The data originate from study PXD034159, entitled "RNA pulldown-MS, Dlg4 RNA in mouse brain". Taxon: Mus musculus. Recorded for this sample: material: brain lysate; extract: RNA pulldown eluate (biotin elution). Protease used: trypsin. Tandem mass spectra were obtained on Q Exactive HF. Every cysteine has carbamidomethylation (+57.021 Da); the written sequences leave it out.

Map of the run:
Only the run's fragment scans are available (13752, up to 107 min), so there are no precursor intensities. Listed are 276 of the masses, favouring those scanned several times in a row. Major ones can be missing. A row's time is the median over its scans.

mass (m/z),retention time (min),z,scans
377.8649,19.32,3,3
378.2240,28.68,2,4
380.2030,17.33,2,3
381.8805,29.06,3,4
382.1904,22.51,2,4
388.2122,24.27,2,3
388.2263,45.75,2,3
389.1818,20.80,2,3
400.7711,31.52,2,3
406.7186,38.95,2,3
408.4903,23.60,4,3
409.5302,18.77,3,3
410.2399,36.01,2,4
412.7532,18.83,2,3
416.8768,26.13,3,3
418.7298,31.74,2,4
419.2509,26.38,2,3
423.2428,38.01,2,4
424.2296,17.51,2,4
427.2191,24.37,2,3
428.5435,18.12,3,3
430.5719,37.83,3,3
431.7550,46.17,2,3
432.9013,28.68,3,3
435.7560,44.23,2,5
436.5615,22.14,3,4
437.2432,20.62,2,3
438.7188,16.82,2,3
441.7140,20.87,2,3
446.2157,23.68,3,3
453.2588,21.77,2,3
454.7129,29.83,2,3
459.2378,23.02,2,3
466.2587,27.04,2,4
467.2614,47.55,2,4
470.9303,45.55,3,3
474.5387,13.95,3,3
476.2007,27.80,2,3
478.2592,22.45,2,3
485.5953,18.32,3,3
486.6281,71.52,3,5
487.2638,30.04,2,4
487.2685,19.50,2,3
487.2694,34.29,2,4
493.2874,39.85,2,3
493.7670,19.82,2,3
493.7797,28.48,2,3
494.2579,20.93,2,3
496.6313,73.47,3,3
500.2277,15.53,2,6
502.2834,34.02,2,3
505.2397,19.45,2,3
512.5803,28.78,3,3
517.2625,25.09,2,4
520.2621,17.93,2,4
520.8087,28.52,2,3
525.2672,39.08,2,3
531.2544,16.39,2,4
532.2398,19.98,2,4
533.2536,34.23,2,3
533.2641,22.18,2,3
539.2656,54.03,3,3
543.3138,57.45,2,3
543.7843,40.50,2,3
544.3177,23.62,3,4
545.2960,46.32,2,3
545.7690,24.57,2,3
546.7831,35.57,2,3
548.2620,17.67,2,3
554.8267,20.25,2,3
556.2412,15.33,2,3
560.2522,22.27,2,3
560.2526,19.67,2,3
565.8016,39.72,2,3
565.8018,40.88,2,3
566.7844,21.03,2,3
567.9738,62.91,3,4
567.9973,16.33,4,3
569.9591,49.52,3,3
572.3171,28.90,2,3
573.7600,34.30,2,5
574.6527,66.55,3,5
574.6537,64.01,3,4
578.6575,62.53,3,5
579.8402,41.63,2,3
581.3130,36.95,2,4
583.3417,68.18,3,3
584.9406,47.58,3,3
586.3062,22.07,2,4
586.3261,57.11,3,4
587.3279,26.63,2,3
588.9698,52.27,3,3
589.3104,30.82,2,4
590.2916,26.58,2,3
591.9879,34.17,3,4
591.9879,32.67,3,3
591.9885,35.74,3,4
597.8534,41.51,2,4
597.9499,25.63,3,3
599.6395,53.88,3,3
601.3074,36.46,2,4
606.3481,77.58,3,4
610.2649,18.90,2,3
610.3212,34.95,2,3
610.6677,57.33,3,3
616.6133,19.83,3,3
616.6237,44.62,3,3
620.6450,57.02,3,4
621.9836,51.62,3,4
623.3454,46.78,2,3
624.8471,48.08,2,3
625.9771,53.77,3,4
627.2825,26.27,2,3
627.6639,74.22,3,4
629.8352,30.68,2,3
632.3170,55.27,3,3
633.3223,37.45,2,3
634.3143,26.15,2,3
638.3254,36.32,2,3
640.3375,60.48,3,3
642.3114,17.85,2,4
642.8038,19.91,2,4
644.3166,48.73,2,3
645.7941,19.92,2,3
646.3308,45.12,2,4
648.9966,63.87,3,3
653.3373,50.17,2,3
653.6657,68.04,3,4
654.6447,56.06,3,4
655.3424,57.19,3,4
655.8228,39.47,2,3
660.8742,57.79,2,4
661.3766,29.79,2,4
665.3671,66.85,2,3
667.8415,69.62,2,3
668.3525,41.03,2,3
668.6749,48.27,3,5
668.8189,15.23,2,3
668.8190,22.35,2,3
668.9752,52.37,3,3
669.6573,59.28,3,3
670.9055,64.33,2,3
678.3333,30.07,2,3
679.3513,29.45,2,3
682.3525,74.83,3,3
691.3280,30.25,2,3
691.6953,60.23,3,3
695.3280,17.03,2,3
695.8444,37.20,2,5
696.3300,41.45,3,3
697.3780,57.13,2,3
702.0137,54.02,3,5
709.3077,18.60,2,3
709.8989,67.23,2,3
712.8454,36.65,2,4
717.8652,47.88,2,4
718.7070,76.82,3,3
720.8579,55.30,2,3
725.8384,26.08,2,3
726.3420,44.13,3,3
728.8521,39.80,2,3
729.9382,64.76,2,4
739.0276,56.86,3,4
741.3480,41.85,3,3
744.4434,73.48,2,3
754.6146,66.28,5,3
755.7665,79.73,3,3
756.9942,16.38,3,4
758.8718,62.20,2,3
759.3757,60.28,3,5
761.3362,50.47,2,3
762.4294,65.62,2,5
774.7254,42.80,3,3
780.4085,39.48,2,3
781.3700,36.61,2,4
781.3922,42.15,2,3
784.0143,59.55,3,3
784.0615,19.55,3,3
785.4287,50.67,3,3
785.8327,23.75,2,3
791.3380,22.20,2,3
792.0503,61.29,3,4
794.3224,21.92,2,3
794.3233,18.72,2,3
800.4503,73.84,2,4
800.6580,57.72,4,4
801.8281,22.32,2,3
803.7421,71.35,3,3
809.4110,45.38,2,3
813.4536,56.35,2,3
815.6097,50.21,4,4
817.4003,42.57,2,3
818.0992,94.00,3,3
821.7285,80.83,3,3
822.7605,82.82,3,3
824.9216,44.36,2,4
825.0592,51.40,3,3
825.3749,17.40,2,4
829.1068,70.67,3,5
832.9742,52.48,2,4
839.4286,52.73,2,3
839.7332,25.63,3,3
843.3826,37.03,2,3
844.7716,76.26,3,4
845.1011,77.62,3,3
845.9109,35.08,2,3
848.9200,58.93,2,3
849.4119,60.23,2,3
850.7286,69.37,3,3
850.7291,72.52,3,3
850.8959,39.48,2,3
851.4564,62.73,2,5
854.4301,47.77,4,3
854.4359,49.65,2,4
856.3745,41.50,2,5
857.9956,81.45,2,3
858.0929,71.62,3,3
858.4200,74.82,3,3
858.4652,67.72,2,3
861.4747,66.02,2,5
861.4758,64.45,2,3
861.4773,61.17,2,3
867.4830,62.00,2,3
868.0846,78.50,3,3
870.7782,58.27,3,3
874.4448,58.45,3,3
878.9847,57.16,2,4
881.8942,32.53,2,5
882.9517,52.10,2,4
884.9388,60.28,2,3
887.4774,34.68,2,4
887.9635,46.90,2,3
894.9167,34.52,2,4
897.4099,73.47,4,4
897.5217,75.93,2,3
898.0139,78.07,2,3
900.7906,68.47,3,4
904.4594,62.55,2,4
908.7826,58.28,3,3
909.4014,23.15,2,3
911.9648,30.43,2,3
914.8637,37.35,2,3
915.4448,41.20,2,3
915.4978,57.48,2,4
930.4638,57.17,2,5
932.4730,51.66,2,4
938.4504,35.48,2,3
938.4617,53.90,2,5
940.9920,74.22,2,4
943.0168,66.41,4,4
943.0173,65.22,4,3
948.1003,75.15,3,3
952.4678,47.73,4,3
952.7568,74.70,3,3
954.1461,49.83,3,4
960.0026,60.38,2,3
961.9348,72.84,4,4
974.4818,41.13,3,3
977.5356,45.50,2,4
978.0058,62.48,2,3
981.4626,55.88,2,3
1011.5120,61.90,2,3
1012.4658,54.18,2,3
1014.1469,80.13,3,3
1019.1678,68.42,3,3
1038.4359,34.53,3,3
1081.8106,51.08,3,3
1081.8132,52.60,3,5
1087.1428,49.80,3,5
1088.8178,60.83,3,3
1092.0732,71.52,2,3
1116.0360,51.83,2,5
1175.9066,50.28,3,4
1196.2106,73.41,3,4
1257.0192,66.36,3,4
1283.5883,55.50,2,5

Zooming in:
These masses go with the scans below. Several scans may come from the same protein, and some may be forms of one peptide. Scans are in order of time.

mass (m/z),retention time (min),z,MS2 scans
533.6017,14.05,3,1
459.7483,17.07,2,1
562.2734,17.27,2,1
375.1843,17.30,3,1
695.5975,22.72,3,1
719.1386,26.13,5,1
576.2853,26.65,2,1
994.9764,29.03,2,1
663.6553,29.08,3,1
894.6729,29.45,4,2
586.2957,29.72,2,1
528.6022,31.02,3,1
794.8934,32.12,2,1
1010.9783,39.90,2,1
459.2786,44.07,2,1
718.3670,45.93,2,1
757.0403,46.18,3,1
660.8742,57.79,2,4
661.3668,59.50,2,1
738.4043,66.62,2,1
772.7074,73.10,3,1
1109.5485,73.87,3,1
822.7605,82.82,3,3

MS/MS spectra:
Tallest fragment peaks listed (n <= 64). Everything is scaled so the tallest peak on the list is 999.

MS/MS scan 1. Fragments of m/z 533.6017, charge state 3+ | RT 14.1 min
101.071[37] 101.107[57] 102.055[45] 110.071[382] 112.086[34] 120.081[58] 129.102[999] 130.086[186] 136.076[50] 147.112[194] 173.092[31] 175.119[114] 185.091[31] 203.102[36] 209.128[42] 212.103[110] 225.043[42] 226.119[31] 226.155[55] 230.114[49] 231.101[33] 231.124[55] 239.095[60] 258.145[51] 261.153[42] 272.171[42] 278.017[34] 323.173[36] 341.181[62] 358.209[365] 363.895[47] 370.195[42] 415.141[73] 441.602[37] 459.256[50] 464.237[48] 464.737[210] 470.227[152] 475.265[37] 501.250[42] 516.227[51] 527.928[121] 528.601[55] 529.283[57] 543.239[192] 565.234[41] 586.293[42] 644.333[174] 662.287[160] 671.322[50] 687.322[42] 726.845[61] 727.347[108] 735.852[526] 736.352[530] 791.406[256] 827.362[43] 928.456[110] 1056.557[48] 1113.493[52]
Interpreted peaks:
147.112 → y1+ +K
261.153 → y2+ +N
358.209 → y3+ +P
459.256 → y4+ +T
644.333 → y6+ +GQ
791.406 → y7+ +F
928.456 → y8+ +H
464.737 → y8++
1056.557 → y9+ +K
586.293 → y10++ +D
687.322 → y12++ +SD
735.852 → y13++ +P
226.155 → b2+ +KP
543.239 → b5+ +SDD
726.845 → b13++
129.102 → y1-H2O+
130.086 → y1-NH3+
341.181 → y3-NH3+
727.347 → y13-NH3++
209.128 → b2-NH3+
101.107 → a1+
527.928 → precursor-NH3+++
185.091 → internal PS
212.103 → internal PN
230.114 → internal QT
101.071 → immonium Q
110.071 → immonium H
120.081 → immonium F
736.352 → y13++ 13C
Assignment: KPSDDKHFGQTPNK (0.99)

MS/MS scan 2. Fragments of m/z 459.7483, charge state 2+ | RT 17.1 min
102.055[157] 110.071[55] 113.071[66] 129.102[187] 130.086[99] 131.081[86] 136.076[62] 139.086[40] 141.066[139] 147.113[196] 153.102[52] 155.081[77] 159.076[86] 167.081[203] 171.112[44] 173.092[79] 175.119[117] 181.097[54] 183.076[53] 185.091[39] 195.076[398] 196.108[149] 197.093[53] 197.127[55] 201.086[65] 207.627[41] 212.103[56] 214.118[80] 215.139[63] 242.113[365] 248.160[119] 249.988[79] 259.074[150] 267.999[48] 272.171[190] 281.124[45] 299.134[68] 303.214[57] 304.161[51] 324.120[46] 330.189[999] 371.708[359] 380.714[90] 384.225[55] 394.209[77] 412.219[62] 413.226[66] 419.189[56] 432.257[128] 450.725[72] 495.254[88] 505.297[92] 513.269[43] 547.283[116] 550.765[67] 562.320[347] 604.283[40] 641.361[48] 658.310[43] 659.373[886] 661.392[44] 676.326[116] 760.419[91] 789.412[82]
Interpreted peaks:
147.113 → y1+ +K
248.160 → y2+ +T
562.320 → y5+ +NSI
129.102 → y1-H2O+
130.086 → y1-NH3+
Assignment: AGDLNSITK (0.90)

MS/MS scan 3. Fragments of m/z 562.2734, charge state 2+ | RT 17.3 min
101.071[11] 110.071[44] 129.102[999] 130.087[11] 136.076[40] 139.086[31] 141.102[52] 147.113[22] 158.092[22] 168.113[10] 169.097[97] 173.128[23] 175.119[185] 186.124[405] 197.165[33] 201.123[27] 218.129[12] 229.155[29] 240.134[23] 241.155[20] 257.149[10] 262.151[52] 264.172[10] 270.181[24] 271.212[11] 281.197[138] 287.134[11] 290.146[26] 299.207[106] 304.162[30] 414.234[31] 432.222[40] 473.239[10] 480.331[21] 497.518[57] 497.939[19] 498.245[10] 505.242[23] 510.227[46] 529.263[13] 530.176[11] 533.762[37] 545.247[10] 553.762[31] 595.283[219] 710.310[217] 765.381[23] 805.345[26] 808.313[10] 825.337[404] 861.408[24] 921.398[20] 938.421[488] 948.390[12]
Interpreted peaks:
175.119 → y1+ +R
304.162 → y2+ +E
432.222 → y3+ +Q
595.283 → y4+ +Y
710.310 → y5+ +D
825.337 → y6+ +D
938.421 → y7+ +L
533.762 → y8++ +K
186.124 → b2+ +GK
299.207 → b3+ +L
414.234 → b4+ +D
529.263 → b5+ +D
158.092 → y1-NH3+
287.134 → y2-NH3+
808.313 → y6-NH3+
921.398 → y7-NH3+
168.113 → b2-H2O+
169.097 → b2-NH3+
281.197 → b3-H2O+
271.212 → a3+
553.762 → precursor-NH3++
101.071 → immonium Q
136.076 → immonium Y
Assignment: GKLDDYQER (0.99)

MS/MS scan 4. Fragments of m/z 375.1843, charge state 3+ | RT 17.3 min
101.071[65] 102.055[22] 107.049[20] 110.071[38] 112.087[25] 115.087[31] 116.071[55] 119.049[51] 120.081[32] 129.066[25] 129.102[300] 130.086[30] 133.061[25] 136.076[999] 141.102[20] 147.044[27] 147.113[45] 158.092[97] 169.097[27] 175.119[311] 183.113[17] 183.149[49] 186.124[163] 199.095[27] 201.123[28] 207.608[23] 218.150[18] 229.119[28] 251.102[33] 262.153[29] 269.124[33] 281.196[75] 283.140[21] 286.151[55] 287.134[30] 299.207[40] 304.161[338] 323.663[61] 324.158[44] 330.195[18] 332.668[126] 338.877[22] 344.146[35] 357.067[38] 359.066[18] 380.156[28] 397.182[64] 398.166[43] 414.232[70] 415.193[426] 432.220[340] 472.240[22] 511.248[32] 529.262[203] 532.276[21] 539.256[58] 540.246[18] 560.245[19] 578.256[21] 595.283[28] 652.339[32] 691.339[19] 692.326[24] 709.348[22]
The same neutral mass as scan 3, at another charge and at about the same time. The peaks in common include that scan's b2+, b3+, b4+, b5+, y1+, y2+, y3+ and y4+.
Interpreted peaks:
175.119 → y1+ +R
304.161 → y2+ +E
432.220 → y3+ +Q
595.283 → y4+ +Y
186.124 → b2+ +GK
299.207 → b3+ +L
414.232 → b4+ +D
529.262 → b5+ +D
692.326 → b6+ +Y
158.092 → y1-NH3+
286.151 → y2-H2O+
287.134 → y2-NH3+
415.193 → y3-NH3+
207.608 → y3-H2O++
578.256 → y4-NH3+
169.097 → b2-NH3+
281.196 → b3-H2O+
141.102 → b3-H2O++
511.248 → b5-H2O+
201.123 → internal LD-CO
229.119 → internal LD
344.146 → internal LDD
472.240 → internal KLDD
101.071 → immonium Q
102.055 → immonium E
112.087 → immonium R-NH3
136.076 → immonium Y
Assignment: GKLDDYQER (0.99)

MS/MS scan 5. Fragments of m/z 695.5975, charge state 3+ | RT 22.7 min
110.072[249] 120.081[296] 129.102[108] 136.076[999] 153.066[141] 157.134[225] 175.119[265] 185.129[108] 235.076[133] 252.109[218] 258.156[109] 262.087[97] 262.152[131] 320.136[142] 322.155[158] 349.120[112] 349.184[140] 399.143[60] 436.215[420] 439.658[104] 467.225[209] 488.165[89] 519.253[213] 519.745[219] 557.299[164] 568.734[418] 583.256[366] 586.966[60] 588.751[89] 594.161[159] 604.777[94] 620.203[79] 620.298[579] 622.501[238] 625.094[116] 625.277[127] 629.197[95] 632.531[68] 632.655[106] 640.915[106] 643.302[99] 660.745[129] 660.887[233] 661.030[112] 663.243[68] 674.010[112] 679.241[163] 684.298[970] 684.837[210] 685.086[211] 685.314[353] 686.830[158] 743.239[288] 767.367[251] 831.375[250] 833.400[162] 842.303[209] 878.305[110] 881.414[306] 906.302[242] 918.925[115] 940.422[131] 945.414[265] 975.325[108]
Interpreted peaks: none made
Assignment: unidentified

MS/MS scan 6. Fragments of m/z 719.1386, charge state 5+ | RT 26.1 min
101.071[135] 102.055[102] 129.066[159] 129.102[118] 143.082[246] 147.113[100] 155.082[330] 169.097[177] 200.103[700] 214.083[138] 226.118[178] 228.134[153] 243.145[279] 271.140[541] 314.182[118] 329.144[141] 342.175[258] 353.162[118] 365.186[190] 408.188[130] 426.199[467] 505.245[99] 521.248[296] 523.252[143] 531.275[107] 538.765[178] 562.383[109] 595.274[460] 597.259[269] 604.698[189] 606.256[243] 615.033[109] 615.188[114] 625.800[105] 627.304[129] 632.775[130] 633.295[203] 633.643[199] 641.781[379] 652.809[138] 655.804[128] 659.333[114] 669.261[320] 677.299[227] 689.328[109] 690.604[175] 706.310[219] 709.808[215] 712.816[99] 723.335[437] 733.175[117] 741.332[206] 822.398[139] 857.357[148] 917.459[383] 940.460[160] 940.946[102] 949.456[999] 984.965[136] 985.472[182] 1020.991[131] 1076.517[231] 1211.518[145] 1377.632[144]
Interpreted peaks:
147.113 → y1+ +K
365.186 → y3+ +AM[Oxidation]
595.274 → y5+ +TE
723.335 → y6+ +Q
822.398 → y7+ +V
689.328 → y14++
949.456 → y19++
633.295 → y19+++
984.965 → y20++ +A
329.144 → b4+
426.199 → b5+ +P
523.252 → b6+ +P
1211.518 → b14+
129.102 → y1-H2O+
531.275 → y5-CH4SO+
659.333 → y6-CH4SO+
706.310 → y6-NH3+
353.162 → y6-H2O++
917.459 → y19-CH4SO++
940.460 → y19-H2O++
940.946 → y19-NH3++
214.083 → b3-H2O+
408.188 → b5-H2O+
505.245 → b6-H2O+
200.103 → internal AAG
228.134 → internal GAV
271.140 → internal AAAG
521.248 → internal PASQH
101.071 → immonium Q
102.055 → immonium E
985.472 → y20++ 13C
Assignment: SSGPPPPSGSSGSEAAAGAAAPASQHPATGTGAVQTEAM[Oxidation]K (0.90)

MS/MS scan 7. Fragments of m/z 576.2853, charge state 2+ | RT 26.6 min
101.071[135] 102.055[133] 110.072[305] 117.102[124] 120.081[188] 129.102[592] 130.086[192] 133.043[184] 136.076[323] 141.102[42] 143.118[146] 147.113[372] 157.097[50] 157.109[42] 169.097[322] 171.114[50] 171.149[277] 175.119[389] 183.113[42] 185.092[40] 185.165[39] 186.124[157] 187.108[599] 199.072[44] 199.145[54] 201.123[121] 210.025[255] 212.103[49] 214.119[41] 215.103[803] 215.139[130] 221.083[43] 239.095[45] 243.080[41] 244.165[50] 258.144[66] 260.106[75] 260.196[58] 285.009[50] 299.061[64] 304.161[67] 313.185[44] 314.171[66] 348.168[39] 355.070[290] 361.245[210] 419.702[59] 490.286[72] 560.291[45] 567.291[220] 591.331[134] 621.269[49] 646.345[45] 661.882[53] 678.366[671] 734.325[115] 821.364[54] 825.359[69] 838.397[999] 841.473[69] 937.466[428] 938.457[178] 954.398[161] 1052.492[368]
Interpreted peaks:
147.113 → y1+ +K
260.196 → y2+ +L
361.245 → y3+ +T
490.286 → y4+ +E
591.331 → y5+ +T
678.366 → y6+ +S
838.397 → y7+ +C
419.702 → y7++
937.466 → y8+ +V
1052.492 → y9+ +D
215.103 → b2+ +VD
314.171 → b3+ +V
129.102 → y1-H2O+
130.086 → y1-NH3+
821.364 → y7-NH3+
187.108 → a2+
215.139 → internal TL
260.106 → internal VC
102.055 → immonium E
133.043 → immonium C(cam)
Assignment: VDVCSTETLK (0.99)

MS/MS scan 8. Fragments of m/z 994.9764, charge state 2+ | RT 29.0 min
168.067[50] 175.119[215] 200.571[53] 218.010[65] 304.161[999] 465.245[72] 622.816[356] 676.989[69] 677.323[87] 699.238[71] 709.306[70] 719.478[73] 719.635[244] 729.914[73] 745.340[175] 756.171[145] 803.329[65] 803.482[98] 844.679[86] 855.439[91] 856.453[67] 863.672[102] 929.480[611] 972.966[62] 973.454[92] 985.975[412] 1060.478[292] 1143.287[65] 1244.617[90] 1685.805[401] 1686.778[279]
Interpreted peaks:
175.119 → y1+ +R
304.161 → y2+ +E
929.480 → y8+
1244.617 → y11+ +SID
622.816 → y11++
745.340 → b8+
1060.478 → b11+ +SID
1685.805 → b17+
855.439 → y7-NH3+
985.975 → precursor-H2O++
Assignment: GPTSTSVDSIDGTPVRDER (0.60); other (0.40)

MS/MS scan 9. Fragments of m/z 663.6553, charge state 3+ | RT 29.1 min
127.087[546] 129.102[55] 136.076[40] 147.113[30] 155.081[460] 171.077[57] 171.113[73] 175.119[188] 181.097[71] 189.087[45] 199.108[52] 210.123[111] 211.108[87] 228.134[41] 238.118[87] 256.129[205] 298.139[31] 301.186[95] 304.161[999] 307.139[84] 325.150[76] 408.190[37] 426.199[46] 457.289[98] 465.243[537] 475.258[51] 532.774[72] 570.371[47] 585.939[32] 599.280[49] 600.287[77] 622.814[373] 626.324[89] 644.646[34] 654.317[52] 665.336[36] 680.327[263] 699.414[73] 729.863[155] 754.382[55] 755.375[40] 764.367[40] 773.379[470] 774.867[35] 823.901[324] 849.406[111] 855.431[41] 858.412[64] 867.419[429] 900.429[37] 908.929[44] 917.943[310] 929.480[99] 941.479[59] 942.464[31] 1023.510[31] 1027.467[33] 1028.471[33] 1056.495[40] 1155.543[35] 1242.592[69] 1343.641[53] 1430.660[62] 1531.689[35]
Interpreted peaks:
175.119 → y1+ +R
304.161 → y2+ +E
929.480 → y8+
465.243 → y8++
622.814 → y11++ +SID
680.327 → y12++ +D
729.863 → y13++ +V
773.379 → y14++ +S
823.901 → y15++ +T
867.419 → y16++ +S
917.943 → y17++ +T
644.646 → y18+++ +P
155.081 → b2+ +GP
256.129 → b3+ +T
754.382 → y6-NH3+
855.431 → y7-NH3+
764.367 → y14-H2O++
858.412 → y16-H2O++
908.929 → y17-H2O++
238.118 → b3-H2O+
325.150 → b4-H2O+
426.199 → b5-H2O+
127.087 → a2+
228.134 → a3+
171.077 → internal TS-H2O
171.113 → internal PT-CO
181.097 → internal PT-H2O
189.087 → internal TS
199.108 → internal PT
Assignment: GPTSTSVDSIDGTPVRDER (0.99)

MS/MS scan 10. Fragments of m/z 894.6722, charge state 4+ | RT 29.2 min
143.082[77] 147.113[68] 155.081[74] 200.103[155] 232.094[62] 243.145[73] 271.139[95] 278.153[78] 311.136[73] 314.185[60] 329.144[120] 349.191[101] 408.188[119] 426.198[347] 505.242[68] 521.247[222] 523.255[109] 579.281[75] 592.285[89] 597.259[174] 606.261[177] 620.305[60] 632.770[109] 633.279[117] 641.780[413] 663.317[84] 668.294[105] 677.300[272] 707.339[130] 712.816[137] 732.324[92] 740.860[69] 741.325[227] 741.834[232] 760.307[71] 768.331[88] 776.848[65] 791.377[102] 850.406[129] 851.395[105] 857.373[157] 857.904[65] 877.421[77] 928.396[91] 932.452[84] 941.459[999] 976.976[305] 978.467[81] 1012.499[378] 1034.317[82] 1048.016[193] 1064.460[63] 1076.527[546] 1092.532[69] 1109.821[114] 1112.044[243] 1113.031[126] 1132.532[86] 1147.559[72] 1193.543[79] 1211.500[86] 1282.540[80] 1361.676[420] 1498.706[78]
Compared with scan 6, the neutral mass is about 16.00 Da lighter. The peaks in common include scan 6's b4+, b5+, b6+ and y1+. Moved by the same mass, divided by the ion's charge: that scan's y3+ to 349.191, y5+ to 579.281, y19++ to 941.459, y20++ to 976.976.
Interpreted peaks:
147.113 → y1+ +K
278.153 → y2+ +M
349.191 → y3+ +A
579.281 → y5+ +TE
1092.532 → y11+
1361.676 → y14+ +PAT
941.459 → y19++
976.976 → y20++ +A
1012.499 → y21++ +A
1048.016 → y22++ +A
1076.527 → y23++ +G
1112.044 → y24++ +A
1147.559 → y25++ +A
232.094 → b3+ +SSG
329.144 → b4+ +P
426.198 → b5+ +P
523.255 → b6+ +P
620.305 → b7+ +P
707.339 → b8+ +S
851.395 → b10+ +GS
740.860 → y15-H2O++
932.452 → y19-H2O++
311.136 → b4-H2O+
408.188 → b5-H2O+
505.242 → b6-H2O+
1064.460 → b13-H2O+
143.082 → internal AA
155.081 → internal GP
200.103 → internal AAG
271.139 → internal AAAG
521.247 → internal PASQH
Assignment: SSGPPPPSGSSGSEAAAGAAAPASQHPATGTGAVQTEAMK (0.99)

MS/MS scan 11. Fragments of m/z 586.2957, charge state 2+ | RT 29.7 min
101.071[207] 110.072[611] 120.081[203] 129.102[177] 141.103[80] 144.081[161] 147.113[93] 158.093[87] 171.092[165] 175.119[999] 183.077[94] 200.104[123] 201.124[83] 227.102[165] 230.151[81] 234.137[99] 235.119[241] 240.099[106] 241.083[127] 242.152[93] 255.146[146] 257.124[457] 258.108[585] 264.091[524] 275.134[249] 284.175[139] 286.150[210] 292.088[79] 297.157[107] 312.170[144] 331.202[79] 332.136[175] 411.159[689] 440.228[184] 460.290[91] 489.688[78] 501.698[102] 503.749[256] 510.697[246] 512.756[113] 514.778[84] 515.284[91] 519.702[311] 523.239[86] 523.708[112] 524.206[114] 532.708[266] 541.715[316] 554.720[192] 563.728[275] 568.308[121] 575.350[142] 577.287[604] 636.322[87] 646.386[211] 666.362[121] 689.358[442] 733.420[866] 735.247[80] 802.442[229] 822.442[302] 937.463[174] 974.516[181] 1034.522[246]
Interpreted peaks:
175.119 → y1+ +R
666.362 → y6+
822.442 → y8+ +GV
937.463 → y9+ +D
1034.522 → y10+ +P
235.119 → b2+ +HP
158.093 → y1-NH3+
332.136 → b3-H2O+
577.287 → precursor-H2O++
110.072 → immonium H
120.081 → immonium F
Assignment: HPDGVASVSFR (0.99)

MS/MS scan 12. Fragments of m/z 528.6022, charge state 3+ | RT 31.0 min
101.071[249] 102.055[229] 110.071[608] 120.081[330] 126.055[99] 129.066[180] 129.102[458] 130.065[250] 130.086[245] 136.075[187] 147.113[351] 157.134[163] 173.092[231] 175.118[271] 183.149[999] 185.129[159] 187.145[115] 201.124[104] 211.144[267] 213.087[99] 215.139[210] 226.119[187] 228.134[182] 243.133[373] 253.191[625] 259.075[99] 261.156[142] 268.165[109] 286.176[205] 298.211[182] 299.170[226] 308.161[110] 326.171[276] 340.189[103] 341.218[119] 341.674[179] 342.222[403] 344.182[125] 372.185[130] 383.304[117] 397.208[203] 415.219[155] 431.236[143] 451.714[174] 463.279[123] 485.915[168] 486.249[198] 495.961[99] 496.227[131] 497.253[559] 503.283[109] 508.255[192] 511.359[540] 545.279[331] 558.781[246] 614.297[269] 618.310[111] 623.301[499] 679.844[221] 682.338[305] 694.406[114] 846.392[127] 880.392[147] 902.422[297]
Interpreted peaks:
175.118 → y1+ +R
431.236 → y4+ +AAN
545.279 → y5+ +N
682.338 → y6+ +H
341.674 → y6++
902.422 → y8+ +GY
451.714 → y8++
508.255 → y9++ +L
558.781 → y10++ +T
623.301 → y11++ +E
679.844 → y12++ +I
485.915 → y13+++ +P
129.066 → b2+ +GA
226.119 → b3+ +P
614.297 → y11-H2O++
101.071 → a2+
326.171 → internal IET-H2O
340.189 → internal PIE
344.182 → internal IET
102.055 → immonium E
110.071 → immonium H
136.075 → immonium Y
486.249 → y13+++ 13C
Assignment: GAPIETLGYHNAANR (0.99)

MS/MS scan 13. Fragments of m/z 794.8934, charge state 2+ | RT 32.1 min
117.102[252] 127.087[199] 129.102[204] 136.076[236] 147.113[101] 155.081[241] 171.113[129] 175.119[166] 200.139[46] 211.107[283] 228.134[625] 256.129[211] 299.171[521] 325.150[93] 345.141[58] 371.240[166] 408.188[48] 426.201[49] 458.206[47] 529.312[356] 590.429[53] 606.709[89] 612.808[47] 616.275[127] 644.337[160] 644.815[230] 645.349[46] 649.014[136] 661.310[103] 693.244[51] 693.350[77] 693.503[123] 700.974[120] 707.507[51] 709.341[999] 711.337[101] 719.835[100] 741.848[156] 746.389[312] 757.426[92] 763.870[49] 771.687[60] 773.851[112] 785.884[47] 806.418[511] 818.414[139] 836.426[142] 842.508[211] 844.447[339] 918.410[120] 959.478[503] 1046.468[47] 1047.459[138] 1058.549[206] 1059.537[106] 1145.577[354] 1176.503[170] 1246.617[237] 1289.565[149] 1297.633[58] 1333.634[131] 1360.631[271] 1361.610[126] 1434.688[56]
Compared with scan 9, the neutral mass is about 400.17 Da lighter. Recurring here: that scan's b2+, b3+ and y1+. Shifted by that mass: scan 9's y8+ to 529.312 (y5+ here).
Interpreted peaks:
175.119 → y1+ +R
371.240 → y3+ +PV
529.312 → y5+ +GT
644.337 → y6+ +D
757.426 → y7+ +I
844.447 → y8+ +S
959.478 → y9+ +D
1058.549 → y10+ +V
1145.577 → y11+ +S
1246.617 → y12+ +T
1434.688 → y14+ +TS
155.081 → b2+ +GP
256.129 → b3+ +T
709.341 → y14-NH3++
325.150 → b4-H2O+
426.201 → b5-H2O+
127.087 → a2+
228.134 → a3+
785.884 → precursor-H2O++
Assignment: GPTSTSVDSIDGTPVR (0.99)

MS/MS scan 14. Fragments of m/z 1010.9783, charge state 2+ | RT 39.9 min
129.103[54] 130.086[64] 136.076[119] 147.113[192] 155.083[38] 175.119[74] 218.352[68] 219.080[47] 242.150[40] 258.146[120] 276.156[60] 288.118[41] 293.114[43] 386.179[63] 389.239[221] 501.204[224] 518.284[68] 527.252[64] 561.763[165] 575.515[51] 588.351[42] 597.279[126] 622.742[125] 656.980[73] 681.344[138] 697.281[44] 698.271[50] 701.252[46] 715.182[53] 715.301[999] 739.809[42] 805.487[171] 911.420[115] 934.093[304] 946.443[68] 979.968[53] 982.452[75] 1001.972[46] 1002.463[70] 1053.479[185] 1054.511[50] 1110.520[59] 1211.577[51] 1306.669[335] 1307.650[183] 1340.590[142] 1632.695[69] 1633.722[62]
Interpreted peaks:
147.113 → y1+ +K
276.156 → y2+ +E
389.239 → y3+ +L
518.284 → y4+ +E
681.344 → y5+ +Y
1110.520 → y10+
1306.669 → y12+ +PV
386.179 → b3+ +RND
501.204 → b4+ +D
715.301 → b6+ +VD
911.420 → b8+ +PV
982.452 → b9+ +A
1053.479 → b10+ +A
527.252 → b10++
1211.577 → b12+ +SA
1340.590 → b13+ +E
1632.695 → b15+ +YE
129.103 → y1-H2O+
130.086 → y1-NH3+
258.146 → y2-H2O+
697.281 → b6-H2O+
698.271 → b6-NH3+
561.763 → b11-H2O++
597.279 → b12-H2O++
1001.972 → precursor-H2O++
1002.463 → precursor-NH3++
242.150 → internal VAA
288.118 → internal SAE
293.114 → internal EY
136.076 → immonium Y
Assignment: RNDDVDPVAASAEYELEK (0.99)

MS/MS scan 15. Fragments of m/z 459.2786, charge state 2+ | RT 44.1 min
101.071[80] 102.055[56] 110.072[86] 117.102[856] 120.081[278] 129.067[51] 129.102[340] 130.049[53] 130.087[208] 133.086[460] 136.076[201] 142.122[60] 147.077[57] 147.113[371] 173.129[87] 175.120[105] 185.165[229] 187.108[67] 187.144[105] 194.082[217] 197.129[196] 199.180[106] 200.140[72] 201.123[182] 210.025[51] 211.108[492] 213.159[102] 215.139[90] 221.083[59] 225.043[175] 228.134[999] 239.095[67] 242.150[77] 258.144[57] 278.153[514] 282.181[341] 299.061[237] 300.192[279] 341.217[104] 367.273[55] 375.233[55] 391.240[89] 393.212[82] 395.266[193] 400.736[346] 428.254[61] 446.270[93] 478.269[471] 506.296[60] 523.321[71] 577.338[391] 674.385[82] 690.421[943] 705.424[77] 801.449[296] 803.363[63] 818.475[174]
Interpreted peaks:
147.113 → y1+ +K
278.153 → y2+ +M
391.240 → y3+ +I
478.269 → y4+ +S
577.338 → y5+ +V
690.421 → y6+ +L
818.475 → y7+ +Q
228.134 → b2+ +VQ
341.217 → b3+ +L
129.102 → y1-H2O+
130.087 → y1-NH3+
801.449 → y7-NH3+
400.736 → y7-H2O++
211.108 → b2-NH3+
200.140 → a2+
173.129 → internal SI-CO
185.165 → internal LV-CO
187.108 → internal VS
201.123 → internal SI
213.159 → internal LV
242.150 → internal QL
282.181 → internal LVS-H2O
300.192 → internal LVS
101.071 → immonium Q
Assignment: VQLVSIMK (0.99)

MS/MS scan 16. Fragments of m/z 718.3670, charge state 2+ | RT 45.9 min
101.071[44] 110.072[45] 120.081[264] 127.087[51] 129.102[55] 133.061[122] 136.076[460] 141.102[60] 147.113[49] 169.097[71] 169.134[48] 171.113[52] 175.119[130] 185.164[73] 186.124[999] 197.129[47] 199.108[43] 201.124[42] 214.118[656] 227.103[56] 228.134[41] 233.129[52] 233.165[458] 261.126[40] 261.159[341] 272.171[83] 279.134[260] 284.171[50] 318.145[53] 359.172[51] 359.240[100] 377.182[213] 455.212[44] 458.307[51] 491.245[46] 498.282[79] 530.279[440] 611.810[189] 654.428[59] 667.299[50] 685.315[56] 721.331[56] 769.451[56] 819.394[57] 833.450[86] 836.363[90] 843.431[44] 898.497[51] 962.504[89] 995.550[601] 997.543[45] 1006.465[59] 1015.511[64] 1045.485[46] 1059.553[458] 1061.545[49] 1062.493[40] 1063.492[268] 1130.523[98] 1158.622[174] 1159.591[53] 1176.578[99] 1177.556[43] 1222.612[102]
Interpreted peaks:
175.119 → y1+ +R
359.240 → y3+ +AL
458.307 → y4+ +V
833.450 → y7+ +DM[Oxidation]I
962.504 → y8+ +E
1059.553 → y9+ +P
530.279 → y9++
1222.612 → y10+ +Y
611.810 → y10++
214.118 → b2+ +NV
377.182 → b3+ +Y
654.428 → y6-CH4SO+
769.451 → y7-CH4SO+
898.497 → y8-CH4SO+
995.550 → y9-CH4SO+
498.282 → y9-CH4SO++
1158.622 → y10-CH4SO+
359.172 → b3-H2O+
1130.523 → b10-H2O+
186.124 → a2+
171.113 → internal VA
199.108 → internal PE-CO
227.103 → internal PE
261.126 → internal M[Oxidation]I
136.076 → immonium Y
Assignment: NVYPEDM[Oxidation]IVALR (0.99)

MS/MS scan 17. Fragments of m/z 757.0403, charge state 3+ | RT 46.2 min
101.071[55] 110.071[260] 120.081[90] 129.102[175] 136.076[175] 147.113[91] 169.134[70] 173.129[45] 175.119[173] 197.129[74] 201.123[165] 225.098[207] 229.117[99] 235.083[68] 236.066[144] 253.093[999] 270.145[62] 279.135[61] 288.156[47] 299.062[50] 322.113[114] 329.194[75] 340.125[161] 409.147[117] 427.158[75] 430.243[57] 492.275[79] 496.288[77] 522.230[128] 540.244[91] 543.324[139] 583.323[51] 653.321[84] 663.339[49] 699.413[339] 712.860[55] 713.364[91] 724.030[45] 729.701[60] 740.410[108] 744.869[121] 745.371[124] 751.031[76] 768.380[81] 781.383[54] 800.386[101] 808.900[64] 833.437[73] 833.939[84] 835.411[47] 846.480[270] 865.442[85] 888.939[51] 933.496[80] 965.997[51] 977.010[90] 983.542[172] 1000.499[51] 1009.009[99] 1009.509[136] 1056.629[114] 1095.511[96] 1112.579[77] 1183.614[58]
Interpreted peaks:
175.119 → y1+ +R
329.194 → y3+ +GP
430.243 → y4+ +T
543.324 → y5+ +L
699.413 → y7+ +GV
846.480 → y8+ +F
983.542 → y9+ +H
492.275 → y9++
1112.579 → y10+ +E
1183.614 → y11+ +A
744.869 → y14++ +GTM[Oxidation]
808.900 → y15++ +Q
865.442 → y16++ +L
1009.009 → y19++ +SSL
253.093 → b2+ +DH
340.125 → b3+ +S
427.158 → b4+ +S
540.244 → b5+ +L
653.321 → b6+ +L
781.383 → b7+ +Q
800.386 → y15-NH3++
833.437 → y16-CH4SO++
977.010 → y19-CH4SO++
1000.499 → y19-NH3++
235.083 → b2-H2O+
322.113 → b3-H2O+
409.147 → b4-H2O+
522.230 → b5-H2O+
225.098 → a2+
751.031 → precursor-H2O+++
173.129 → internal SL-CO
201.123 → internal SL
270.145 → internal SSL-H2O
288.156 → internal SSL
101.071 → immonium Q
110.071 → immonium H
120.081 → immonium F
745.371 → y14++ 13C
833.939 → y16-CH4SO++ 13C
1009.509 → y19++ 13C
Assignment: DHSSLLQGTM[Oxidation]AEHFGVLTGPR (0.99)

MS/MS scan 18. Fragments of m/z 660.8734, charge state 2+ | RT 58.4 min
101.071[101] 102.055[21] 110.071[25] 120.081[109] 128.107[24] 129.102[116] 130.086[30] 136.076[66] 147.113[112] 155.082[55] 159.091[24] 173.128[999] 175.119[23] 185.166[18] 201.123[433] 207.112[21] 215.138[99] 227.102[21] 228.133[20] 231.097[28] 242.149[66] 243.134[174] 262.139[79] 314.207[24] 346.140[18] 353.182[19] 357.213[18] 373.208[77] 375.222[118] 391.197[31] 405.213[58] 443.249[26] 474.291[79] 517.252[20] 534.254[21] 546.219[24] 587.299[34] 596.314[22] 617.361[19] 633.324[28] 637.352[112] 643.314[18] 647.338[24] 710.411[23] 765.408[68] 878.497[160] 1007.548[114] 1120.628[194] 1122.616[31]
Interpreted peaks:
147.113 → y1+ +K
262.139 → y2+ +D
375.222 → y3+ +L
474.291 → y4+ +V
637.352 → y5+ +Y
765.408 → y6+ +Q
878.497 → y7+ +L
1007.548 → y8+ +E
1120.628 → y9+ +L
201.123 → b2+ +TV
314.207 → b3+ +L
443.249 → b4+ +E
129.102 → y1-H2O+
130.086 → y1-NH3+
357.213 → y3-H2O+
173.128 → a2+
215.138 → internal LE-CO
242.149 → internal LQ
243.134 → internal LE
391.197 → internal QYV
405.213 → internal LQY
534.254 → internal ELQY
101.071 → immonium Q
102.055 → immonium E
136.076 → immonium Y
Assignment: TVLELQYVLDK (0.99)

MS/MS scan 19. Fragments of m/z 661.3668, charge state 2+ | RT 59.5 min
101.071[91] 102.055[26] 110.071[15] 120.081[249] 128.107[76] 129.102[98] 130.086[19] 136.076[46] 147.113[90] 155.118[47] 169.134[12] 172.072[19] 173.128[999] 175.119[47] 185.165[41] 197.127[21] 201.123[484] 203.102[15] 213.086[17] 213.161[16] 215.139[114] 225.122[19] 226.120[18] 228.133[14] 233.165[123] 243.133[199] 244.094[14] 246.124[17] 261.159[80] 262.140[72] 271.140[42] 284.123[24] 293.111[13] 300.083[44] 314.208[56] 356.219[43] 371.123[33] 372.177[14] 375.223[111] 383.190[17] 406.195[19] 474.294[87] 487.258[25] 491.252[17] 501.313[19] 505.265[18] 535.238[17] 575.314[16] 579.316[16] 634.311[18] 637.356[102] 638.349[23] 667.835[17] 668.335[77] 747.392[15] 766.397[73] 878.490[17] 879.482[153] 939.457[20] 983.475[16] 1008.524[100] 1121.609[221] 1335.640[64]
Compared with scan 18, the neutral mass is about 0.99 Da heavier. Recurring here: that scan's b2+, b3+, y1+, y2+, y3+, y4+ and y5+. Moved by the same mass: that scan's y6+ to 766.397, y7+ to 879.482, y8+ to 1008.524, y9+ to 1121.609.
Interpreted peaks:
147.113 → y1+ +K
262.140 → y2+ +D
375.223 → y3+ +L
474.294 → y4+ +V
637.356 → y5+ +Y
766.397 → y6+ +Q[Deamidated]
879.482 → y7+ +L
1008.524 → y8+ +E
1121.609 → y9+ +L
201.123 → b2+ +TV
314.208 → b3+ +L
129.102 → y1-H2O+
130.086 → y1-NH3+
173.128 → a2+
185.165 → internal VL-CO
213.161 → internal VL
215.139 → internal LE-CO
225.122 → internal LE-H2O
243.133 → internal LE
293.111 → internal Q[Deamidated]Y
356.219 → internal LEL
372.177 → internal ELQ[Deamidated]
406.195 → internal LQ[Deamidated]Y
491.252 → internal YVLD
505.265 → internal LQ[Deamidated]YV
535.238 → internal ELQ[Deamidated]Y
102.055 → immonium E
136.076 → immonium Y
Assignment: TVLELQ[Deamidated]YVLDK (0.99)

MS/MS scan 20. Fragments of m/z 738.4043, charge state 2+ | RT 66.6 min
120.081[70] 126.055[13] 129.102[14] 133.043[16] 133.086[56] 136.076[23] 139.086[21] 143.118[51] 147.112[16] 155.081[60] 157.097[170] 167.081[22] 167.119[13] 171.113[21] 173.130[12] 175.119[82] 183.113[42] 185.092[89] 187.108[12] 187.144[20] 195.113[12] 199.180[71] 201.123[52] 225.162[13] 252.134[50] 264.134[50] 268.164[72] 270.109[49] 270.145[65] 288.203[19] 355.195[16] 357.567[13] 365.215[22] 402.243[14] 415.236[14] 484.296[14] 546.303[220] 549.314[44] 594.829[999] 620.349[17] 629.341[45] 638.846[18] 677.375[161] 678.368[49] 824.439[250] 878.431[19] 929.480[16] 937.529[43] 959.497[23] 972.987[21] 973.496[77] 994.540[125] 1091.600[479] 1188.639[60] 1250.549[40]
Interpreted peaks:
175.119 → y1+ +R
288.203 → y2+ +I
402.243 → y3+ +N
549.314 → y4+ +F
620.349 → y5+ +A
677.375 → y6+ +G
824.439 → y7+ +F
937.529 → y8+ +L
994.540 → y9+ +G
1091.600 → y10+ +P
546.303 → y10++
1188.639 → y11+ +P
594.829 → y11++
201.123 → b2+ +LS
629.341 → y12-H2O++
183.113 → b2-H2O+
270.145 → b3-H2O+
173.130 → a2+
143.118 → internal GL-CO
155.081 → internal PG
157.097 → internal SP-CO
167.081 → internal SP-H2O
167.119 → internal PP-CO
171.113 → internal GL
185.092 → internal SP
195.113 → internal PP
252.134 → internal PPG
268.164 → internal PGL
415.236 → internal PGLF
120.081 → immonium F
Assignment: LSSPPGLFGAFNIR (0.99)

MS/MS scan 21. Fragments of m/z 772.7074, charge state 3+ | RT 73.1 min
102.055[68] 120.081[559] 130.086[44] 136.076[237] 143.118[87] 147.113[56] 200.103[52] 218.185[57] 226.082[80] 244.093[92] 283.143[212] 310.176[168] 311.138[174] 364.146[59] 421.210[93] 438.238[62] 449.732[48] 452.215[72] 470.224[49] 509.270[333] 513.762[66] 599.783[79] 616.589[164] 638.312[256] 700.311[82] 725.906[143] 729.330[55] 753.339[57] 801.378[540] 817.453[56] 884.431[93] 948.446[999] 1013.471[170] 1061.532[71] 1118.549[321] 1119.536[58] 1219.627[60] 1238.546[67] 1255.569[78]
Interpreted peaks:
147.113 → y1+ +K
310.176 → y2+ +Y
438.238 → y3+ +Q
509.270 → y4+ +A
638.312 → y5+ +E
801.378 → y6+ +Y
948.446 → y7+ +F
1061.532 → y8+ +I
1118.549 → y9+ +G
470.224 → b5+
700.311 → b7+ +TE
884.431 → b9+ +AL
1013.471 → b10+ +E
1255.569 → b13+ +NAG
130.086 → y1-NH3+
421.210 → y3-NH3+
452.215 → b5-H2O+
753.339 → b8-H2O+
1238.546 → b13-NH3+
200.103 → internal AQ
226.082 → internal EN-H2O
244.093 → internal EN
283.143 → internal FY-CO
311.138 → internal FY
102.055 → immonium E
120.081 → immonium F
136.076 → immonium Y
Assignment: N[Deamidated]GPSLTEALENAGIFYEAQYK (0.98)

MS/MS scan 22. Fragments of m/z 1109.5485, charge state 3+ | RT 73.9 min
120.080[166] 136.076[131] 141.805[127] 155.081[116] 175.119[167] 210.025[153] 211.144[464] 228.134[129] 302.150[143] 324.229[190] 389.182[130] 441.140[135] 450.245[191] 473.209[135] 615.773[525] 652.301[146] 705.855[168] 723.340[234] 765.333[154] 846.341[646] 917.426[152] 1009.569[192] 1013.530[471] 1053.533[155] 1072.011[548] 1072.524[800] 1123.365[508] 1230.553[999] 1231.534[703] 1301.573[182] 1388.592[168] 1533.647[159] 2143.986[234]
Interpreted peaks:
175.119 → y1+ +R
450.245 → y3+ +FQ
652.301 → y5+ +SD
723.340 → y6+ +A
917.426 → y8+ +GH
1230.553 → y11+ +PSE
615.773 → y11++
1301.573 → y12+ +A
1388.592 → y13+ +S
1072.011 → y21++
473.209 → b5+
302.150 → internal PGF
324.229 → internal IPI
389.182 → internal PGFS
120.080 → immonium F
Assignment: GNPGFSGLNLNIPILSSLGSSAPSEGHASDFQR (0.90)

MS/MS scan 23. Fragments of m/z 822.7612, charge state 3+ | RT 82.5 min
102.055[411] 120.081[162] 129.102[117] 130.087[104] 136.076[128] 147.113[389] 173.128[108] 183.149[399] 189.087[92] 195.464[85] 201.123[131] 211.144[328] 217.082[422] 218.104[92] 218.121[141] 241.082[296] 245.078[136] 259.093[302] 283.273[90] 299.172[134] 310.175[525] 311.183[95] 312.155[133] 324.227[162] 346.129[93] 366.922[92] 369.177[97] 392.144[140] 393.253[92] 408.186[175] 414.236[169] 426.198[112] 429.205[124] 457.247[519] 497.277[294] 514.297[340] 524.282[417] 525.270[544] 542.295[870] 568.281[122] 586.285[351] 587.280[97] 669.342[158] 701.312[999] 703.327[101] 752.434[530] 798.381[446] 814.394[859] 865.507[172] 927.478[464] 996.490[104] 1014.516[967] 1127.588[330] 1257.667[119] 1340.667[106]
Interpreted peaks:
147.113 → y1+ +K
310.175 → y2+ +Y
457.247 → y3+ +F
586.285 → y4+ +E
701.312 → y5+ +D
814.394 → y6+ +L
927.478 → y7+ +L
1014.516 → y8+ +S
1127.588 → y9+ +L
299.172 → b3+ +QGL
542.295 → b6+ +SGV
752.434 → b8+ +PI
865.507 → b9+ +L
129.102 → y1-H2O+
130.087 → y1-NH3+
568.281 → y4-H2O+
996.490 → y8-H2O+
369.177 → b4-NH3+
426.198 → b5-NH3+
524.282 → b6-H2O+
525.270 → b6-NH3+
514.297 → a6+
173.128 → internal LS-CO
183.149 → internal PI-CO
189.087 → internal SE-CO
201.123 → internal LS
211.144 → internal PI
217.082 → internal SE
241.082 → internal EE-H2O
245.078 → internal DE
259.093 → internal EE
324.227 → internal PIL
392.144 → internal DEF
669.342 → internal PILSEE
102.055 → immonium E
120.081 → immonium F
136.076 → immonium Y
Assignment: QGLSGVPILSEEELSLLDEFYK (0.99)

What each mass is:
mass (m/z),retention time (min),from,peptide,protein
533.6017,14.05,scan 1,KPSDDKHFGQTPNK,Rprd2
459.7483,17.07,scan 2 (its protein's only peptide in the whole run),AGDLNSITK,Akap6 (rests on one peptide)
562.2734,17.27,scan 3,GKLDDYQER,Caprin1
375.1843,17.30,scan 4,GKLDDYQER,Caprin1
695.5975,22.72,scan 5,unassigned,-
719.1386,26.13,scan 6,SSGPPPPSGSSGSEAAAGAAAPASQHPATGTGAVQTEAM[Oxidation]K,Caprin1
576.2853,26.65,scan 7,VDVCSTETLK,Rprd2
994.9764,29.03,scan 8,GPTSTSVDSIDGTPVRDER (uncertain),"Rprd2, if the peptide is right"
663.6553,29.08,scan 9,GPTSTSVDSIDGTPVRDER,Rprd2
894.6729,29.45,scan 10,SSGPPPPSGSSGSEAAAGAAAPASQHPATGTGAVQTEAMK,Caprin1
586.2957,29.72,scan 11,HPDGVASVSFR,Htatsf1
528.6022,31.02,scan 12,GAPIETLGYHNAANR,Rprd2
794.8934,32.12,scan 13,GPTSTSVDSIDGTPVR,Rprd2
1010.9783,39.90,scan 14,RNDDVDPVAASAEYELEK,Ppp1r9a
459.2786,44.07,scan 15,VQLVSIMK,Ncdn
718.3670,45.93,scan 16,NVYPEDM[Oxidation]IVALR,Rprd2
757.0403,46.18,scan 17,DHSSLLQGTM[Oxidation]AEHFGVLTGPR,Rprd2
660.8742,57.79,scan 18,TVLELQYVLDK,Caprin1
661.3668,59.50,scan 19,TVLELQ[Deamidated]YVLDK,Caprin1
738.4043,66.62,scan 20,LSSPPGLFGAFNIR,Rprd2
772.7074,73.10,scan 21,N[Deamidated]GPSLTEALENAGIFYEAQYK,Rprd2
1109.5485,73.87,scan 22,GNPGFSGLNLNIPILSSLGSSAPSEGHASDFQR,Rprd2
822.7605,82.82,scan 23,QGLSGVPILSEEELSLLDEFYK,Caprin1

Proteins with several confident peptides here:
- Scans 1, 7, 9, 12, 13, 16, 17, 20, 21 and 22: 10 peptides of Regulation of nuclear pre-mRNA domain-containing protein 2 (Rprd2, Q6NXI6). These scans cover residues 131-142, 237-246, 281-301, 697-748, 925-938, 1038-1051, 1100-1114 and 1344-1364 of its 1469 residues. Scan 8 may belong here too.
- Scans 3, 4, 6, 10, 18, 19 and 23: 4 peptides of Caprin-1 (Caprin1, Q60865). These scans cover residues 14-53, 71-79, 146-156 and 168-189 of its 707 residues.